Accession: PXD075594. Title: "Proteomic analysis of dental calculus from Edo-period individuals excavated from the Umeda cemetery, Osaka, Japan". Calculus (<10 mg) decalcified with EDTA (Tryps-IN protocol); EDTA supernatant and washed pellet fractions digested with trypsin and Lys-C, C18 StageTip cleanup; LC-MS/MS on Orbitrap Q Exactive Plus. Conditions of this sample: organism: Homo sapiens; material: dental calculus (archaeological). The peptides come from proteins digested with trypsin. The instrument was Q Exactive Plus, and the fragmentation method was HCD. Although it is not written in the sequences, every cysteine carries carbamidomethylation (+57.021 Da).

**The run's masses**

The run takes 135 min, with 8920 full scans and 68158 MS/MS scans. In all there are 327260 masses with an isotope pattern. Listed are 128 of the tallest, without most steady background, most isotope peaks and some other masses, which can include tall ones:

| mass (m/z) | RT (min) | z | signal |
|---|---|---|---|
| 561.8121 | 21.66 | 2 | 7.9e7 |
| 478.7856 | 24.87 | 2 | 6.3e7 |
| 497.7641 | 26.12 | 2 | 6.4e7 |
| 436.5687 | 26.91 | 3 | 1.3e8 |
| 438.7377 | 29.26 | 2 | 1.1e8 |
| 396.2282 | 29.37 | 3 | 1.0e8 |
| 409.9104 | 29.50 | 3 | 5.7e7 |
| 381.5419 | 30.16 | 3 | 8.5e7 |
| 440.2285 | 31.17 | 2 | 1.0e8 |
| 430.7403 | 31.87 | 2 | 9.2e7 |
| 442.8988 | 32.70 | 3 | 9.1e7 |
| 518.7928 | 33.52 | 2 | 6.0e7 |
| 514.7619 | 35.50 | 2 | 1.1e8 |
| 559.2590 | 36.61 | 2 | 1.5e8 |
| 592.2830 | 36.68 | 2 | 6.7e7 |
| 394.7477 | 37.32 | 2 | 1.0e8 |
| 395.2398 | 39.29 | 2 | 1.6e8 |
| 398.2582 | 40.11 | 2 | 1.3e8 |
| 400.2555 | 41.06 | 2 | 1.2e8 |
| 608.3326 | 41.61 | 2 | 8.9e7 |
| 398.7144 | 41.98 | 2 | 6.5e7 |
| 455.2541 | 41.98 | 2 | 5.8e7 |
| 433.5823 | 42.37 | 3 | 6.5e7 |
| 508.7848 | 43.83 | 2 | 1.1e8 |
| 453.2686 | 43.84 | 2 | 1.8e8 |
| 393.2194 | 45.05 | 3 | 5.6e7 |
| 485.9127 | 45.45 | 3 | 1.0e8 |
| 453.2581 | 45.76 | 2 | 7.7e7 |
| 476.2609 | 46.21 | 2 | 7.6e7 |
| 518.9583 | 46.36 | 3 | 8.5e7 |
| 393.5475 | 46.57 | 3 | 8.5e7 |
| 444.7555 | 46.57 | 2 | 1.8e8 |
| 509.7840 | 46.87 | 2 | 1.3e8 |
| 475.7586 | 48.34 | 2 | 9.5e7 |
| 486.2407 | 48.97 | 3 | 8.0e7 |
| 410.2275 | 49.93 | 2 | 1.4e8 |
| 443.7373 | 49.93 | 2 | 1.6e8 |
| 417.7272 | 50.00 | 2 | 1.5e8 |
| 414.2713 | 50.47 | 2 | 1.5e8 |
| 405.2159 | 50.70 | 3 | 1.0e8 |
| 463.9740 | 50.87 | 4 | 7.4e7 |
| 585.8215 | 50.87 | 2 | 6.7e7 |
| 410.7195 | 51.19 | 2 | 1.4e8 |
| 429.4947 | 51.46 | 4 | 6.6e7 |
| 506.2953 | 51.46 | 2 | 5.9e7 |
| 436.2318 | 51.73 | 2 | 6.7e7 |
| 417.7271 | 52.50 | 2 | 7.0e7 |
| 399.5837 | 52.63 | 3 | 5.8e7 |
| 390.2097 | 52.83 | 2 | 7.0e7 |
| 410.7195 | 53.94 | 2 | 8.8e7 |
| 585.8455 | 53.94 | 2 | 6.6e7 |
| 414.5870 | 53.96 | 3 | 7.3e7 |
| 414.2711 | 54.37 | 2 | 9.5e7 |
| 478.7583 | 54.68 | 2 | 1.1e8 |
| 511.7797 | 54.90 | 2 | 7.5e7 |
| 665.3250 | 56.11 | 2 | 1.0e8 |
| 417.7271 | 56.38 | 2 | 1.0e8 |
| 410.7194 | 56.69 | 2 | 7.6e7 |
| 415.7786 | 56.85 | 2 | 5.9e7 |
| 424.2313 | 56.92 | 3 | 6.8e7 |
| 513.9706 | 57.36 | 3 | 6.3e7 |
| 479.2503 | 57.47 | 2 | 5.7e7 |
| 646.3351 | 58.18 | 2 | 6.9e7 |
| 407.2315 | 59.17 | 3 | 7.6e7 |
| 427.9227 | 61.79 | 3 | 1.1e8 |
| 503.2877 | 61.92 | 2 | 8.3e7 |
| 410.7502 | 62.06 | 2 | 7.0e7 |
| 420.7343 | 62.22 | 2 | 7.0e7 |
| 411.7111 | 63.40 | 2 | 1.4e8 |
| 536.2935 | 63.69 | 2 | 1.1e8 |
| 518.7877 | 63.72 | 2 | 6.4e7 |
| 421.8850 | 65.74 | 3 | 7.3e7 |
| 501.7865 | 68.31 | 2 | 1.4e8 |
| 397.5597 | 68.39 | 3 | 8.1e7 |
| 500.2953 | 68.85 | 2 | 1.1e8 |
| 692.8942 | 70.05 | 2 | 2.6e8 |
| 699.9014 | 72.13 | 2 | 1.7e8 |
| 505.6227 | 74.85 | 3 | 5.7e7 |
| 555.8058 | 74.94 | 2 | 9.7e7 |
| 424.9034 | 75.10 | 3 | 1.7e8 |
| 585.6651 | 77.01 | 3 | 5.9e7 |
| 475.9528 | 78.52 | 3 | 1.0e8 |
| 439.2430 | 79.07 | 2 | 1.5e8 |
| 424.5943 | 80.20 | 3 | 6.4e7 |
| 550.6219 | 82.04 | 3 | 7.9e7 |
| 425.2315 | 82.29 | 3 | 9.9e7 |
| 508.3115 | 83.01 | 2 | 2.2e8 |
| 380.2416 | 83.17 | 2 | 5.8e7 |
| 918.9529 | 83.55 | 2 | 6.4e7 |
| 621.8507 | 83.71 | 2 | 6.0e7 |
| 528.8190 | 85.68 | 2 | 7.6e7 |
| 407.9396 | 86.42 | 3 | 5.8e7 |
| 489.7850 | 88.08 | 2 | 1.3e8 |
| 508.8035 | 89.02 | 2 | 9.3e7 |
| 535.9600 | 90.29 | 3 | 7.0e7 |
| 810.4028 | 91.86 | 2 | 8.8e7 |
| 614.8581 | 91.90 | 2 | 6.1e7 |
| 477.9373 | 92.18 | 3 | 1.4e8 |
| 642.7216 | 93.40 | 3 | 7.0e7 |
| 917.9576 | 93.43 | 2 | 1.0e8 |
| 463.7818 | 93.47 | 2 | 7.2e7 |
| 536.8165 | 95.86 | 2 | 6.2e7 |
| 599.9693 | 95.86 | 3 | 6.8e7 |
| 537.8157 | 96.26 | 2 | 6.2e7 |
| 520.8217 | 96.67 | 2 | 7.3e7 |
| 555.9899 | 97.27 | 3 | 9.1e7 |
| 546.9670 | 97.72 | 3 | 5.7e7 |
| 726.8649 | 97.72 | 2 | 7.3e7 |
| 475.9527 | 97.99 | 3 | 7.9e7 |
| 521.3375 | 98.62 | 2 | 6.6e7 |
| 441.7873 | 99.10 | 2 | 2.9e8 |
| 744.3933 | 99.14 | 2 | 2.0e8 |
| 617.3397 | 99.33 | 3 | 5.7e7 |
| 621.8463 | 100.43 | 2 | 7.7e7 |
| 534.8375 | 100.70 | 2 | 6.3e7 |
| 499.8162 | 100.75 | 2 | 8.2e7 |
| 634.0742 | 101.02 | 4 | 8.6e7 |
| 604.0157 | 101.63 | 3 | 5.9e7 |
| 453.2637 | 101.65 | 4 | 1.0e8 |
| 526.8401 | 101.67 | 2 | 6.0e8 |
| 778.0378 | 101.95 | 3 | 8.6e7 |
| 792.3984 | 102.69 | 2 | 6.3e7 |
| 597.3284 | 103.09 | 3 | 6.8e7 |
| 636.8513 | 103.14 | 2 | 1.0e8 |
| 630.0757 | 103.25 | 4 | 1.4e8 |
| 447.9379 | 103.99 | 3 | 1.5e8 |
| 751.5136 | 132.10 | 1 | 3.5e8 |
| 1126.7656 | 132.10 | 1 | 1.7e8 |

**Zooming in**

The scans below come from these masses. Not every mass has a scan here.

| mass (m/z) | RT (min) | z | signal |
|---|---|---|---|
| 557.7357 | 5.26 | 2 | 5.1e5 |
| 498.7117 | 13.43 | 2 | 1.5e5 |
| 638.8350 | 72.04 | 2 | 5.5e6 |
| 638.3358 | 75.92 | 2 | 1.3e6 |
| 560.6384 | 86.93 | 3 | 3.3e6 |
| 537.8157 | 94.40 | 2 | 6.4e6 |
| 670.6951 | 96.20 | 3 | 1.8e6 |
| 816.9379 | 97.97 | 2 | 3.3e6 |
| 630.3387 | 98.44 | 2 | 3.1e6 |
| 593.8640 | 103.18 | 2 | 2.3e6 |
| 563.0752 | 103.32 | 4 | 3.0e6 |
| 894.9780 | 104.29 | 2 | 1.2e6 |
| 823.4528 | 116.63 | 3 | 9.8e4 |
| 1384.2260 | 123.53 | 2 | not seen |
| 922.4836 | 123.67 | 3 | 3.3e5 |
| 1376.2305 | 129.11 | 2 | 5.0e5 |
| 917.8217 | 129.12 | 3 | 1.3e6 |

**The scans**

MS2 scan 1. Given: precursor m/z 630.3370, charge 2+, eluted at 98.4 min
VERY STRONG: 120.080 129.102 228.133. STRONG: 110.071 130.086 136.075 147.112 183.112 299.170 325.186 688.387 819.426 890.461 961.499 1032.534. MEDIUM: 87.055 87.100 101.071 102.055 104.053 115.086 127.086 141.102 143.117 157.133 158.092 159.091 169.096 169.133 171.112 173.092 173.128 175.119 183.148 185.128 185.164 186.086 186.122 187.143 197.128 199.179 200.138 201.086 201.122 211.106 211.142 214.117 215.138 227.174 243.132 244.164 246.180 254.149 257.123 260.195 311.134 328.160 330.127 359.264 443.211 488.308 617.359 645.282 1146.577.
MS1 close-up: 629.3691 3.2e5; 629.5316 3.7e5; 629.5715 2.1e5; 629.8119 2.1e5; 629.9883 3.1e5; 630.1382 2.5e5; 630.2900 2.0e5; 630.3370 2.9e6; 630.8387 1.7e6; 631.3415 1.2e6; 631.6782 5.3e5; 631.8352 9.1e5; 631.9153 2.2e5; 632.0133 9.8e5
Top hit: INAAAMAEELVK
ID confidence: 99%
Identified fragments:
87.055  Imm-N
102.055  Imm-E
104.053  Imm-M
129.102  y1-H2O+
130.086  y1-NH3+
147.112  y1+
200.138  a2+
211.106  b2-NH3+
214.117  internal AAA
228.133  b2+
246.180  y2+
257.123  internal NAA
299.170  b3+
328.160  internal NAAA
330.127  internal AEE
359.264  y3+
443.211  internal AEEL
488.308  y4+
688.387  y6+
819.426  y7+
890.461  y8+
961.499  y9+
1032.534  y10+
1146.577  y11+

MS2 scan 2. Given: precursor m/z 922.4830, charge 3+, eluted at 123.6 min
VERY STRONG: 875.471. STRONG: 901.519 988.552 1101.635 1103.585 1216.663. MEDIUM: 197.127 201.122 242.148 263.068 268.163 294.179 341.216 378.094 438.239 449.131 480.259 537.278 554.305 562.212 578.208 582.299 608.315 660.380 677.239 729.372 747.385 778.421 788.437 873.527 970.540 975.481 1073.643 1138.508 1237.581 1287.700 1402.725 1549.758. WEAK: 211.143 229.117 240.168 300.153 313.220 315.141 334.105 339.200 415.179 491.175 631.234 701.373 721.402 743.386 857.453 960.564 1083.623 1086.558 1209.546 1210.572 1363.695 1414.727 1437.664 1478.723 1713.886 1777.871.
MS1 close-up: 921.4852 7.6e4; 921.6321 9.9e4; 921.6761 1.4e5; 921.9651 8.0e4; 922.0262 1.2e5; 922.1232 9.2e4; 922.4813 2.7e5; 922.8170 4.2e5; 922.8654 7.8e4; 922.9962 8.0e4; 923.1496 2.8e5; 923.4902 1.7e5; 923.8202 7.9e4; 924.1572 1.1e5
Top hit: AAVVYRQLSIDM[+15.9949]DALDLPGIAGWFK
ID confidence: 99%
Identified fragments:
201.122  internal LS
211.143  internal LP
229.117  internal ID
242.148  b3+
263.068  internal DM[+15.9949]
268.163  internal LPG
294.179  y2+
300.153  internal DAL
313.220  a4+
315.141  internal AGW
334.105  internal M[+15.9949]DA
339.200  internal PGIA
341.216  b4+
378.094  internal DM[+15.9949]D
415.179  internal DALD
438.239  y8++
449.131  internal DM[+15.9949]DA
480.259  y3+
491.175  internal IDM[+15.9949]D
537.278  y4+
582.299  internal PGIAGW
608.315  y5+
660.380  b6+
721.402  y6+
778.421  y7+
788.437  b7+
873.527  a8+
875.471  y8+
901.519  b8+
970.540  b9-H2O+
988.552  b9+
1073.643  a10+
1083.623  b10-H2O+
1086.558  y10-NH3+
1101.635  b10+
1103.585  y10+
1216.663  b11+
1287.700  y12+
1363.695  b12+
1402.725  y13+
1414.727  b13-CH4SO+
1478.723  b13+
1549.758  b14+
1777.871  b16+

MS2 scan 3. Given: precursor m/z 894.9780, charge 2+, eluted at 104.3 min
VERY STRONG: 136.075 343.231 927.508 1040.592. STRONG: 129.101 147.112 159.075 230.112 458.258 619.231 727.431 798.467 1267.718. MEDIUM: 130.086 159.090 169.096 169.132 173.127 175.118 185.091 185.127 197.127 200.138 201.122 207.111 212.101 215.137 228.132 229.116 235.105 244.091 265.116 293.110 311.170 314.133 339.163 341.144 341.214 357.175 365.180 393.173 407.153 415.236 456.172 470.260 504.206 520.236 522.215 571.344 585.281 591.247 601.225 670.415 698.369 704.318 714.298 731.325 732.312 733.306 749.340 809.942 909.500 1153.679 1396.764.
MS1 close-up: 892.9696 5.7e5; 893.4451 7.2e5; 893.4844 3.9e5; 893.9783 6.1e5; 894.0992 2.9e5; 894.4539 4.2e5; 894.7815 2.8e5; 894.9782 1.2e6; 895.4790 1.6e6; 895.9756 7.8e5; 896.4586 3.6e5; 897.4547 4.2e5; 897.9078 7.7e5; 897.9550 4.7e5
Top hit: TGAYENLIEAGVIDPVK
ID confidence: 90%
Identified fragments:
129.101  y1-H2O+
130.086  y1-NH3+
136.075  Imm-Y
147.112  y1+
159.075  b2+
169.132  internal PV-CO
197.127  internal PV
200.138  internal NL-CO
201.122  internal ID-CO
207.111  internal AY-CO
212.101  b3-H2O+
228.132  internal NL
229.116  internal ID
230.112  b3+
235.105  internal AY
244.091  internal EN
265.116  internal YE-CO
293.110  internal YE
339.163  internal ENL-H2O
341.214  internal NLI
343.231  y3+
357.175  internal ENL
365.180  a4+
393.173  b4+
407.153  internal YEN
458.258  y4+
470.260  internal ENLI
504.206  b5-H2O+
520.236  internal YENL
522.215  b5+
571.344  y5+
619.231  b6-NH3+
670.415  y6+
727.431  y7+
731.325  b7-H2O+
732.312  b7-NH3+
749.340  b7+
798.467  y8+
909.500  y9-H2O+
927.508  y9+
1040.592  y10+
1153.679  y11+
1267.718  y12+
1396.764  y13+

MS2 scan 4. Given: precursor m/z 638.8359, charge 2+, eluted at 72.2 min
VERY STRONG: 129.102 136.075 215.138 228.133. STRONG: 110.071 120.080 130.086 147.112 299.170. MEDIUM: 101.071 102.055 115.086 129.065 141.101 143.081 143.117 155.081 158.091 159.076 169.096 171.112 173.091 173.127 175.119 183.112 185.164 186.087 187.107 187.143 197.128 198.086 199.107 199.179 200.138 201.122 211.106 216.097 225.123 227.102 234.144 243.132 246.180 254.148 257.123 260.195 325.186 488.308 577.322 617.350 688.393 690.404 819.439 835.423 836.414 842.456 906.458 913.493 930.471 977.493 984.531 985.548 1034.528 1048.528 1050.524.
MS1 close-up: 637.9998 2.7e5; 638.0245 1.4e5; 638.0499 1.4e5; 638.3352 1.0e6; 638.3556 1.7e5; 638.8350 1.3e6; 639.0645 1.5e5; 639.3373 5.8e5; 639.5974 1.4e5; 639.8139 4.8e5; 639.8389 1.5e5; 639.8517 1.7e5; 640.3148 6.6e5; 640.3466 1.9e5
Top hit: INAAAM[+15.9949]AEELVK picked at isotope +1
ID confidence: 99%
Identified fragments:
102.055  Imm-E
129.102  y1-H2O+
130.086  y1-NH3+
147.112  y1+
200.138  a2+
211.106  b2-NH3+
228.133  b2+
246.180  y2+
257.123  internal NAA
299.170  b3+
488.308  y4+
617.350  y5+
688.393  y6+
835.423  y7+
842.456  y8-CH4SO+
906.458  y8+
913.493  y9-CH4SO+
977.493  y9+
984.531  y10-CH4SO+
1048.528  y10+

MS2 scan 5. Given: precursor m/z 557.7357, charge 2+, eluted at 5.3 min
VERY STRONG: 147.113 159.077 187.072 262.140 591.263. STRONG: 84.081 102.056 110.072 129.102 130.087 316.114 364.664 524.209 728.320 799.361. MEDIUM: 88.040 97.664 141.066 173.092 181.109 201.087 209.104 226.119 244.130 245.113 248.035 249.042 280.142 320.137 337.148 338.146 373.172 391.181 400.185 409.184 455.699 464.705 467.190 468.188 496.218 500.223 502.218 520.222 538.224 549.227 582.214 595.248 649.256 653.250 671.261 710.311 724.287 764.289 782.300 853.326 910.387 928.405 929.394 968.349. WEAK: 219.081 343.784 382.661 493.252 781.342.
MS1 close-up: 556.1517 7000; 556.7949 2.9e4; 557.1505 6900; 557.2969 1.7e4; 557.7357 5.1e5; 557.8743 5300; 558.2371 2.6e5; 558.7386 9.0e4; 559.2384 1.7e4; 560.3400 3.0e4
Top hit: DAEAHAEEDK
ID confidence: 99%
Identified fragments:
84.081  Imm-K-NH3
88.040  a1+
102.056  Imm-E
110.072  Imm-H
129.102  y1-H2O+
130.087  y1-NH3+
147.113  y1+
159.077  a2+
173.092  internal AE-CO
181.109  internal AH-CO
187.072  b2+
201.087  internal AE
209.104  internal AH
244.130  y2-H2O+
245.113  y2-NH3+
262.140  y2+
280.142  internal AHA
316.114  b3+
320.137  internal EAH-H2O
338.146  internal EAH
364.664  y6++
373.172  y3-H2O+
391.181  y3+
400.185  y7++
409.184  internal AEAH
455.699  y8-H2O++
464.705  y8++
467.190  internal HAEE
496.218  a5+
500.223  y9++
502.218  y4-H2O+
520.222  y4+
524.209  b5+
549.227  precursor-NH3++
591.263  y5+
595.248  b6+
710.311  y6-H2O+
724.287  b7+
728.320  y6+
781.342  y7-H2O+
799.361  y7+
853.326  b8+
910.387  y8-H2O+
928.405  y8+
968.349  b9+

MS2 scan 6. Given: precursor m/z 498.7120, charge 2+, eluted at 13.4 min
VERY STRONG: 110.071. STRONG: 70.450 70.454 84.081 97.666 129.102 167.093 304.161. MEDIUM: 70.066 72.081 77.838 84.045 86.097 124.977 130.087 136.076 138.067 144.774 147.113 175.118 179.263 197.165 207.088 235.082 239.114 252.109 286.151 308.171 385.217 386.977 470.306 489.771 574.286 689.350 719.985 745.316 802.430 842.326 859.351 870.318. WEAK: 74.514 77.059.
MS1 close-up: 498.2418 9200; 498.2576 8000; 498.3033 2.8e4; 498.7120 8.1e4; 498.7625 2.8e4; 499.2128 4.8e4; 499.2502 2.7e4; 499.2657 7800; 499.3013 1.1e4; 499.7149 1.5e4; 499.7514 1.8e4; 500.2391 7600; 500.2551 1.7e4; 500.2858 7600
Top hit: HNYYDER
ID confidence: 95%
Identified fragments:
84.045  Imm-E-H2O
110.071  Imm-H
136.076  Imm-Y
175.118  y1+
235.082  b2-NH3+
252.109  b2+
286.151  y2-H2O+
304.161  y2+
745.316  y5+
842.326  y6-NH3+
859.351  y6+

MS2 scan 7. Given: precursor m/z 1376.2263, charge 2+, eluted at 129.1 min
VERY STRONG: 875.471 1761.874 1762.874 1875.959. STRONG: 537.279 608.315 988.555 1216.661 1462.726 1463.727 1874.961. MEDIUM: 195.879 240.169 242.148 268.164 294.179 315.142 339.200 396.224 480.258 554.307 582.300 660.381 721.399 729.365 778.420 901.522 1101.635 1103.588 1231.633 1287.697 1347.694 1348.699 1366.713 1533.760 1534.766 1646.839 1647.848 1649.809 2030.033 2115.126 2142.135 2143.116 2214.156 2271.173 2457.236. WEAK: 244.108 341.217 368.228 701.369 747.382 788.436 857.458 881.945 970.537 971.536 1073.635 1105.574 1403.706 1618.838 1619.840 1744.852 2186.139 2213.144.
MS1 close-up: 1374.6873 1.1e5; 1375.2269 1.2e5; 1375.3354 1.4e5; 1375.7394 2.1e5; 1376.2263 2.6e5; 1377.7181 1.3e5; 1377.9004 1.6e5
Top hit: AAVVYRQLSIDMDALDLPGIAGWFK picked at isotope +2
ID confidence: 98%
Identified fragments:
242.148  b3+
244.108  internal GW
268.164  internal LPG
294.179  y2+
315.142  internal AGW
339.200  internal PGIA
341.217  b4+
396.224  internal PGIAG
480.258  y3+
537.279  y4+
582.300  internal PGIAGW
608.315  y5+
660.381  b6+
721.399  y6+
778.420  y7+
788.436  b7+
875.471  y8+
901.522  b8+
970.537  b9-H2O+
971.536  b9-NH3+
988.555  b9+
1073.635  a10+
1101.635  b10+
1103.588  y10+
1216.661  b11+
1287.697  y12+
1347.694  b12+
1348.699  b12+ iso1
1366.713  precursor-NH3++
1462.726  b13+
1463.727  b13+ iso1
1533.760  b14+
1534.766  b14+ iso1
1646.839  b15+
1647.848  b15+ iso1
1744.852  b16-NH3+
1761.874  b16+
1762.874  b16+ iso1
1874.961  b17+
1875.959  b17+ iso1
2142.135  b20+
2213.144  b21+
2214.156  b21+ iso1

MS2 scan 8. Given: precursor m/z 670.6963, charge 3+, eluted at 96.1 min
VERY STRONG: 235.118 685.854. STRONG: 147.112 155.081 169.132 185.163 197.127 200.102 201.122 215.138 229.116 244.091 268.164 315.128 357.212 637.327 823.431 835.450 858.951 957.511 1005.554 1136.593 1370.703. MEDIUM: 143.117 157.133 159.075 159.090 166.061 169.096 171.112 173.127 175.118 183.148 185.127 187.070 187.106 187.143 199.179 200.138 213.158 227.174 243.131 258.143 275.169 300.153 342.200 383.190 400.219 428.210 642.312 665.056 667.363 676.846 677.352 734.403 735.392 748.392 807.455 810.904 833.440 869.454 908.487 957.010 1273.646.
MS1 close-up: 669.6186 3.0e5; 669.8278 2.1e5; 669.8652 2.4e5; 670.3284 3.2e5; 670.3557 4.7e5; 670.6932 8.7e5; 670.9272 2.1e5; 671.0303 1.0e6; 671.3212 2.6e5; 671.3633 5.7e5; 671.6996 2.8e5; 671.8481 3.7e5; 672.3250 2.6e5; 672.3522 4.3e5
Top hit: AGADILVPHMGLTTSGTIGAK
ID confidence: 99%
Identified fragments:
147.112  y1+
200.102  b3+
200.138  y2-H2O+
201.122  y2-NH3+
244.091  internal GAD
258.143  y3-NH3+
275.169  y3+
300.153  internal ADI
315.128  b4+
342.200  internal DIL
400.219  a5+
428.210  b5+
637.327  y13++
676.846  y14-H2O++
677.352  y14-H2O++ iso1
685.854  y14++
734.403  y8+
735.392  y15++
835.450  y9+
1005.554  y11+
1136.593  y12+
1273.646  y13+
1370.703  y14+

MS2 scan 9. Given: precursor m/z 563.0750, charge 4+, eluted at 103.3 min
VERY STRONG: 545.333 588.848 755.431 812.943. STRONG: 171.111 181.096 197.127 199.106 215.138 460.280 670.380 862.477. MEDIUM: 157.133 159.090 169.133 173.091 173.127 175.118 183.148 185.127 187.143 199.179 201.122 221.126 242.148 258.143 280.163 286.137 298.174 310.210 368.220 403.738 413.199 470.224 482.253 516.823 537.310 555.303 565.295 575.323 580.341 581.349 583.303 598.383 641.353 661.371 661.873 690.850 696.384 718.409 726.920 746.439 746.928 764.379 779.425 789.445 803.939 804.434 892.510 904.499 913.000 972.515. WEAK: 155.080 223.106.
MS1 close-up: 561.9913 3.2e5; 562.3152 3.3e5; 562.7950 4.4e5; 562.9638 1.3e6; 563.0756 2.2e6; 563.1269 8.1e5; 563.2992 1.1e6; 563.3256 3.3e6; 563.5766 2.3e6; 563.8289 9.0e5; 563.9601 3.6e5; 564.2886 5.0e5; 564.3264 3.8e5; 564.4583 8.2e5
Top hit: LTIPTVDGLYSGLIAHPRVAR
ID confidence: 99%
Identified fragments:
157.133  internal IA-CO
171.111  internal GL
173.127  internal TV-CO
175.118  y1+
181.096  internal PT-H2O
185.127  internal IA
187.143  a2+
197.127  b2-H2O+
199.106  internal PT
201.122  internal TV
215.138  b2+
258.143  internal SGL
280.163  internal PTV-H2O
286.137  internal DGL
298.174  internal PTV
310.210  b3-H2O+
368.220  y6++
403.738  y7++
413.199  internal PTVD
460.280  y8++
470.224  internal PTVDG
516.823  y9++
545.333  y10++
575.323  y16+++
581.349  y5-NH3+
583.303  internal PTVDGL
588.848  y11++
641.353  y18+++
661.371  y12-H2O++
661.873  y12-H2O++ iso1
670.380  y12++
718.409  y6-NH3+
726.920  y13++
755.431  y14++
779.425  b8-H2O+
789.445  y7-NH3+
803.939  y15-H2O++
804.434  y15-NH3++
812.943  y15++
862.477  y16++
892.510  b9-H2O+
913.000  y17++

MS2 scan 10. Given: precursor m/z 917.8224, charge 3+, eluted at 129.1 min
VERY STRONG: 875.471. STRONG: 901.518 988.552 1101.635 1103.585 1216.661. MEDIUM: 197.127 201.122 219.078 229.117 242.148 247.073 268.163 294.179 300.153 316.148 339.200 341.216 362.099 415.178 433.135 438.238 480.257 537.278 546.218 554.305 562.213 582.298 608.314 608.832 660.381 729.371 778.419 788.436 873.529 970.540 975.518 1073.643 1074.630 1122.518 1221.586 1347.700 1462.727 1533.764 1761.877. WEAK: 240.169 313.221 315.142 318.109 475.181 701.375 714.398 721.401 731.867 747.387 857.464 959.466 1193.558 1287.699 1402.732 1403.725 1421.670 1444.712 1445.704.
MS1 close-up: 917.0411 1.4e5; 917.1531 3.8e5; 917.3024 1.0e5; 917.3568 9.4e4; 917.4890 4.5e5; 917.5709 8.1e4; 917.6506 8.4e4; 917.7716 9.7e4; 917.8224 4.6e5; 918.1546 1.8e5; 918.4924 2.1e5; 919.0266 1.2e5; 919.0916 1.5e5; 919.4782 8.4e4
Top hit: AAVVYRQLSIDMDALDLPGIAGWFK picked at isotope +2
ID confidence: 99%
Identified fragments:
201.122  internal LS
219.078  internal DM-CO
229.117  internal ID
242.148  b3+
247.073  internal DM
268.163  internal LPG
294.179  y2+
300.153  internal DAL
313.221  a4+
315.142  internal AGW
316.148  internal SID
318.109  internal MDA
339.200  internal PGIA
341.216  b4+
362.099  internal DMD
415.178  internal DALD
433.135  internal DMDA
438.238  y8++
475.181  internal IDMD
480.257  y3+
537.278  y4+
582.298  internal PGIAGW
608.314  y5+
608.832  b11++
660.381  b6+
721.401  y6+
731.867  b13++
778.419  y7+
788.436  b7+
873.529  a8+
875.471  y8+
901.518  b8+
970.540  b9-H2O+
988.552  b9+
1073.643  a10+
1101.635  b10+
1103.585  y10+
1216.661  b11+
1287.699  y12+
1347.700  b12+
1402.732  y13+
1403.725  y13+ iso1
1444.712  b13-H2O+
1445.704  b13-NH3+
1462.727  b13+
1533.764  b14+
1761.877  b16+

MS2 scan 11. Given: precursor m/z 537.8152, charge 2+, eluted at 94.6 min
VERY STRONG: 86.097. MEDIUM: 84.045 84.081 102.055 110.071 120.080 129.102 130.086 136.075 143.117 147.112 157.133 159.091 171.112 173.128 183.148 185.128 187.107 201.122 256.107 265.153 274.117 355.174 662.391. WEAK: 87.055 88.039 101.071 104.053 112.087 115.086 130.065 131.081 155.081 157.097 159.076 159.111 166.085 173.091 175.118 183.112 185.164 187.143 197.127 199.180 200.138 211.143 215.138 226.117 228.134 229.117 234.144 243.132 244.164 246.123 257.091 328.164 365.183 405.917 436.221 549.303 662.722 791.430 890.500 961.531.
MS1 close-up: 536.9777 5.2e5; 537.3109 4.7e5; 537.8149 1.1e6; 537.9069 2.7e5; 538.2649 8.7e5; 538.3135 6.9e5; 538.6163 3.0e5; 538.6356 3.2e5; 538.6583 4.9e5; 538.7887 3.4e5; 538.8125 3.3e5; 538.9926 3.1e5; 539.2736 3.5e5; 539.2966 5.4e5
Top hit: LAVELLAMSK
ID confidence: 50%
Lower-ranked matches: IAVELLAMSK (prob. 50%)
The I/L forms fit the peaks equally well.
Identified fragments for the first candidate:
84.045  Imm-E-H2O
84.081  Imm-K-NH3
86.097  Imm-L/I
102.055  Imm-E
104.053  Imm-M
129.102  y1-H2O+
130.086  y1-NH3+
147.112  y1+
157.133  a2+
185.128  b2+
234.144  y2+
365.183  y3+
436.221  y4+
549.303  y5+
662.391  y6+
791.430  y7+
890.500  y8+
961.531  y9+

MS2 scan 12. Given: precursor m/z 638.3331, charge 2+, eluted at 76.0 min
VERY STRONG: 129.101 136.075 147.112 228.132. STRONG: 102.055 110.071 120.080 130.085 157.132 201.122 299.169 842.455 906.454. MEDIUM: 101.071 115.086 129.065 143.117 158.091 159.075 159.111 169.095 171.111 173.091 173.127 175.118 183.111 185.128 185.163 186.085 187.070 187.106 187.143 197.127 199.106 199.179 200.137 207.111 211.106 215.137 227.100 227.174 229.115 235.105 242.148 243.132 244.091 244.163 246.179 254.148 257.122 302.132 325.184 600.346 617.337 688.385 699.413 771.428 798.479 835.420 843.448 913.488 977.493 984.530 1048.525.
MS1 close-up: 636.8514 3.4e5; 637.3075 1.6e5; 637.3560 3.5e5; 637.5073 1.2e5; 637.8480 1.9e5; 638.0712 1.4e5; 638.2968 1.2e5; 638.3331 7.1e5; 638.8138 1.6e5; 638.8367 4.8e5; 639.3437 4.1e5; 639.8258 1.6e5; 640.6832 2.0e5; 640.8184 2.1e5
Relative to scan 1, the neutral mass is about 15.99 Da heavier. Shared peaks include that scan's b2+, b3+, y1+, y2+ and y6+. Shifted by that mass: that scan's y7+ to 835.420, y8+ to 906.454, y9+ to 977.493, y10+ to 1048.525.
Top hit: INAAAM[+15.9949]AEELVK
ID confidence: 99%
Identified fragments:
102.055  Imm-E
129.101  y1-H2O+
130.085  y1-NH3+
147.112  y1+
200.137  a2+
211.106  b2-NH3+
228.132  b2+
246.179  y2+
257.122  internal NAA
299.169  b3+
688.385  y6+
835.420  y7+
842.455  y8-CH4SO+
906.454  y8+
913.488  y9-CH4SO+
977.493  y9+
984.530  y10-CH4SO+
1048.525  y10+

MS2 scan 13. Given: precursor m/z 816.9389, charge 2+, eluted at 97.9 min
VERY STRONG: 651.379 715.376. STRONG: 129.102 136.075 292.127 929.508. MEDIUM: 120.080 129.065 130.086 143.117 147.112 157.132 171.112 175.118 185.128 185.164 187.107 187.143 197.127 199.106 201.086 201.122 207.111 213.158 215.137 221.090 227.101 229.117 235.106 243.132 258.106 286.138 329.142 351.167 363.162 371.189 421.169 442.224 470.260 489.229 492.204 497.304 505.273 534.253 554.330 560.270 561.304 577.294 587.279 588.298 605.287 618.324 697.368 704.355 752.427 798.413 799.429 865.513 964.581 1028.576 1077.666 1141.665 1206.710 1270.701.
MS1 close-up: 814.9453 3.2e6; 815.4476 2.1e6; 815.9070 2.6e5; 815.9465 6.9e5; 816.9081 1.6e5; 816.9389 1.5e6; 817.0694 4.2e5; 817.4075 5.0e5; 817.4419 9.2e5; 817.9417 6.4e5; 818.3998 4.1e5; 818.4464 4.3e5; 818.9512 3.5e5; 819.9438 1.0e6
Top hit: AYGAELVLTPGPLGM[+15.9949]K
ID confidence: 99%
Identified fragments:
129.065  internal GA
129.102  y1-H2O+
130.086  y1-NH3+
136.075  Imm-Y
143.117  internal LG-CO
147.112  y1+
171.112  internal LG
185.164  internal LV-CO
187.143  internal LT-CO
197.127  internal LT-H2O
199.106  internal TP
201.086  internal AE
207.111  a2+
213.158  internal LV
215.137  internal LT
221.090  internal YG
235.106  b2+
243.132  internal EL
258.106  internal GAE
292.127  b3+
351.167  y3+
363.162  b4+
371.189  internal GAEL
421.169  internal YGAE
492.204  b5+
497.304  y5-CH4SO+
554.330  y6-CH4SO+
561.304  y5+
577.294  a6+
587.279  b6-H2O+
605.287  b6+
618.324  y6+
651.379  y7-CH4SO+
704.355  b7+
715.376  y7+
752.427  y8-CH4SO+
798.413  y8-H2O+
799.429  b8-H2O+
865.513  y9-CH4SO+
929.508  y9+
964.581  y10-CH4SO+
1028.576  y10+
1077.666  y11-CH4SO+
1141.665  y11+
1270.701  y12+

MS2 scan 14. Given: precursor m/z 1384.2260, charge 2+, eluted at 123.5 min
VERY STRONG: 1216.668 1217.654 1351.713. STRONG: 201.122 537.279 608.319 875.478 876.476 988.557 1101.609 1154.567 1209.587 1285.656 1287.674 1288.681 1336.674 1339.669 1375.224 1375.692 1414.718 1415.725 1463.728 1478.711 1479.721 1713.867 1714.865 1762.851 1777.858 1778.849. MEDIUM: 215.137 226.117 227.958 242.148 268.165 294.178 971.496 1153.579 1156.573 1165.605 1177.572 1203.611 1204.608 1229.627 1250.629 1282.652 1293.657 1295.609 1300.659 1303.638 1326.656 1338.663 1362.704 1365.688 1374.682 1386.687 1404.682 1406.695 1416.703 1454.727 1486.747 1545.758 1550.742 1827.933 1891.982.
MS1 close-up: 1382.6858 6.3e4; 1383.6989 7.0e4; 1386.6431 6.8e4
Top hit: AAVVYRQ[+0.9840]LSIDM[+15.9949]DALDLPGIAGWFK picked at isotope +1
ID confidence: 70%
Lower-ranked matches: another sequence or form (prob. 30%)
Identified fragments:
242.148  b3+
268.165  internal LPG
294.178  y2+
537.279  y4+
608.319  y5+
875.478  y8+
876.476  y8+ iso1
988.557  y9+
1204.608  y21-H2O++
1216.668  y11+
1217.654  b11+
1339.669  y24-NH3++
1351.713  precursor-CH4SO++
1374.682  precursor-H2O++
1375.224  precursor-NH3++
1479.721  b13+
1486.747  b14-CH4SO+
1550.742  b14+
1713.867  y16-CH4SO+
1714.865  b16-CH4SO+
1777.858  y16+
1778.849  b16+
1827.933  b17-CH4SO+
1891.982  b17+

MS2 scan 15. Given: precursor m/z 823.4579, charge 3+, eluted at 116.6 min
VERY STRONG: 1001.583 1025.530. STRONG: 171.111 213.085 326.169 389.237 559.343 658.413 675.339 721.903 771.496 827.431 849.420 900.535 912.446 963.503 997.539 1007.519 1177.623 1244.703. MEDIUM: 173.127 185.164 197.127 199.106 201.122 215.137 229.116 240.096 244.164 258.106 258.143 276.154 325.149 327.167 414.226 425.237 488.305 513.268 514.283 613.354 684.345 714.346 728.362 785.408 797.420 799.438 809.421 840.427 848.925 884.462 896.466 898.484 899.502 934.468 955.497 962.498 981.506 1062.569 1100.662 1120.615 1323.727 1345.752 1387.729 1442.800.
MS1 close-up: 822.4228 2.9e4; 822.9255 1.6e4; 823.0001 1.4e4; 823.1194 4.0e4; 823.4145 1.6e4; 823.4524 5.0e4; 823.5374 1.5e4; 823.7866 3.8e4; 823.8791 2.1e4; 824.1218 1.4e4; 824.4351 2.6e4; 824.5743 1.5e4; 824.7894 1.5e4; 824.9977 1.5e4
Top hit: LDGSAQRVPTPTGSVTELVAVLEK picked at isotope +1
ID confidence: 90%
Identified fragments:
171.111  internal VA
197.127  internal VP
199.106  internal PT
201.122  a2+
229.116  b2+
258.143  a3+
276.154  y2+
389.237  y3+
488.305  y4+
513.268  b10++
559.343  y5+
658.413  y6+
675.339  b14-H2O++
684.345  b14++
721.903  y14++
728.362  b7+
771.496  y7+
799.438  a8+
809.421  b8-H2O+
827.431  b8+
848.925  b17++
849.420  b17++ iso1
896.466  b18-H2O++
900.535  y8+
981.506  b20-H2O++
997.539  a10+
1001.583  y9+
1007.519  b10-H2O+
1025.530  b10+
1100.662  y10+
1177.623  y23++
1244.703  y12+
1345.752  y13+
1442.800  y14+

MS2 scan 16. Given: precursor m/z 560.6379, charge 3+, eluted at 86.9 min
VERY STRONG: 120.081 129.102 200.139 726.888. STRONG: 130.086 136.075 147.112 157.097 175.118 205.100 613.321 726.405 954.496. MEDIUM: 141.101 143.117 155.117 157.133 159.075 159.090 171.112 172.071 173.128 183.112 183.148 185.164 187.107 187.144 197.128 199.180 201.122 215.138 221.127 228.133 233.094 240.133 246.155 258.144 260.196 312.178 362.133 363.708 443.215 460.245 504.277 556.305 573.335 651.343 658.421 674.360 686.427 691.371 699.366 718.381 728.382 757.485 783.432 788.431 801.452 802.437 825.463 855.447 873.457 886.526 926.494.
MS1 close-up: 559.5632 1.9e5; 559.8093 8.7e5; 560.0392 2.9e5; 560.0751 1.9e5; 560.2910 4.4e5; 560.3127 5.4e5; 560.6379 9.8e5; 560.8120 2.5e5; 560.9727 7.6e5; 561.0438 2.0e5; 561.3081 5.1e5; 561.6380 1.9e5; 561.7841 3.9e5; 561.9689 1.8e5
Top hit: NLAGRELAELGLMHR
ID confidence: 99%
Identified fragments:
175.118  y1+
200.139  a2+
228.133  b2+
312.178  y2+
363.708  y6++
443.215  y3+
556.305  y4+
613.321  y5+
691.371  y12++
718.381  y13-NH3++
726.405  y6+
726.888  y13++
783.432  y14++
825.463  b8+
855.447  y7+
926.494  y8+
954.496  b9+

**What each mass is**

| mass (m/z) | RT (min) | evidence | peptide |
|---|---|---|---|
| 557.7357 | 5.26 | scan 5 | DAEAHAEEDK |
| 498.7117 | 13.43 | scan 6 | HNYYDER |
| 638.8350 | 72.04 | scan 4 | INAAAM[+15.9949]AEELVK picked at isotope +1 |
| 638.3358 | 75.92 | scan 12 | INAAAM[+15.9949]AEELVK |
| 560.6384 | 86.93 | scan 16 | NLAGRELAELGLMHR |
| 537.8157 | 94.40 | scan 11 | LAVELLAMSK (I or L uncertain) |
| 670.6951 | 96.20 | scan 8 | AGADILVPHMGLTTSGTIGAK |
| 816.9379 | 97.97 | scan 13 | AYGAELVLTPGPLGM[+15.9949]K |
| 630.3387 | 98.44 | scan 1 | INAAAMAEELVK |
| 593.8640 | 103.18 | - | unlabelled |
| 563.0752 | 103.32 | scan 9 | LTIPTVDGLYSGLIAHPRVAR |
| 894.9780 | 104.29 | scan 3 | TGAYENLIEAGVIDPVK |
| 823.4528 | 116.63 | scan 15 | LDGSAQRVPTPTGSVTELVAVLEK picked at isotope +1 |
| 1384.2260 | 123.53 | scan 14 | AAVVYRQ[+0.9840]LSIDM[+15.9949]DALDLPGIAGWFK picked at isotope +1 (uncertain) |
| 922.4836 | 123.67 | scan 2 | AAVVYRQLSIDM[+15.9949]DALDLPGIAGWFK |
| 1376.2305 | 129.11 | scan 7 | AAVVYRQLSIDMDALDLPGIAGWFK picked at isotope +2 |
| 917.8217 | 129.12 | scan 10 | AAVVYRQLSIDMDALDLPGIAGWFK picked at isotope +2 |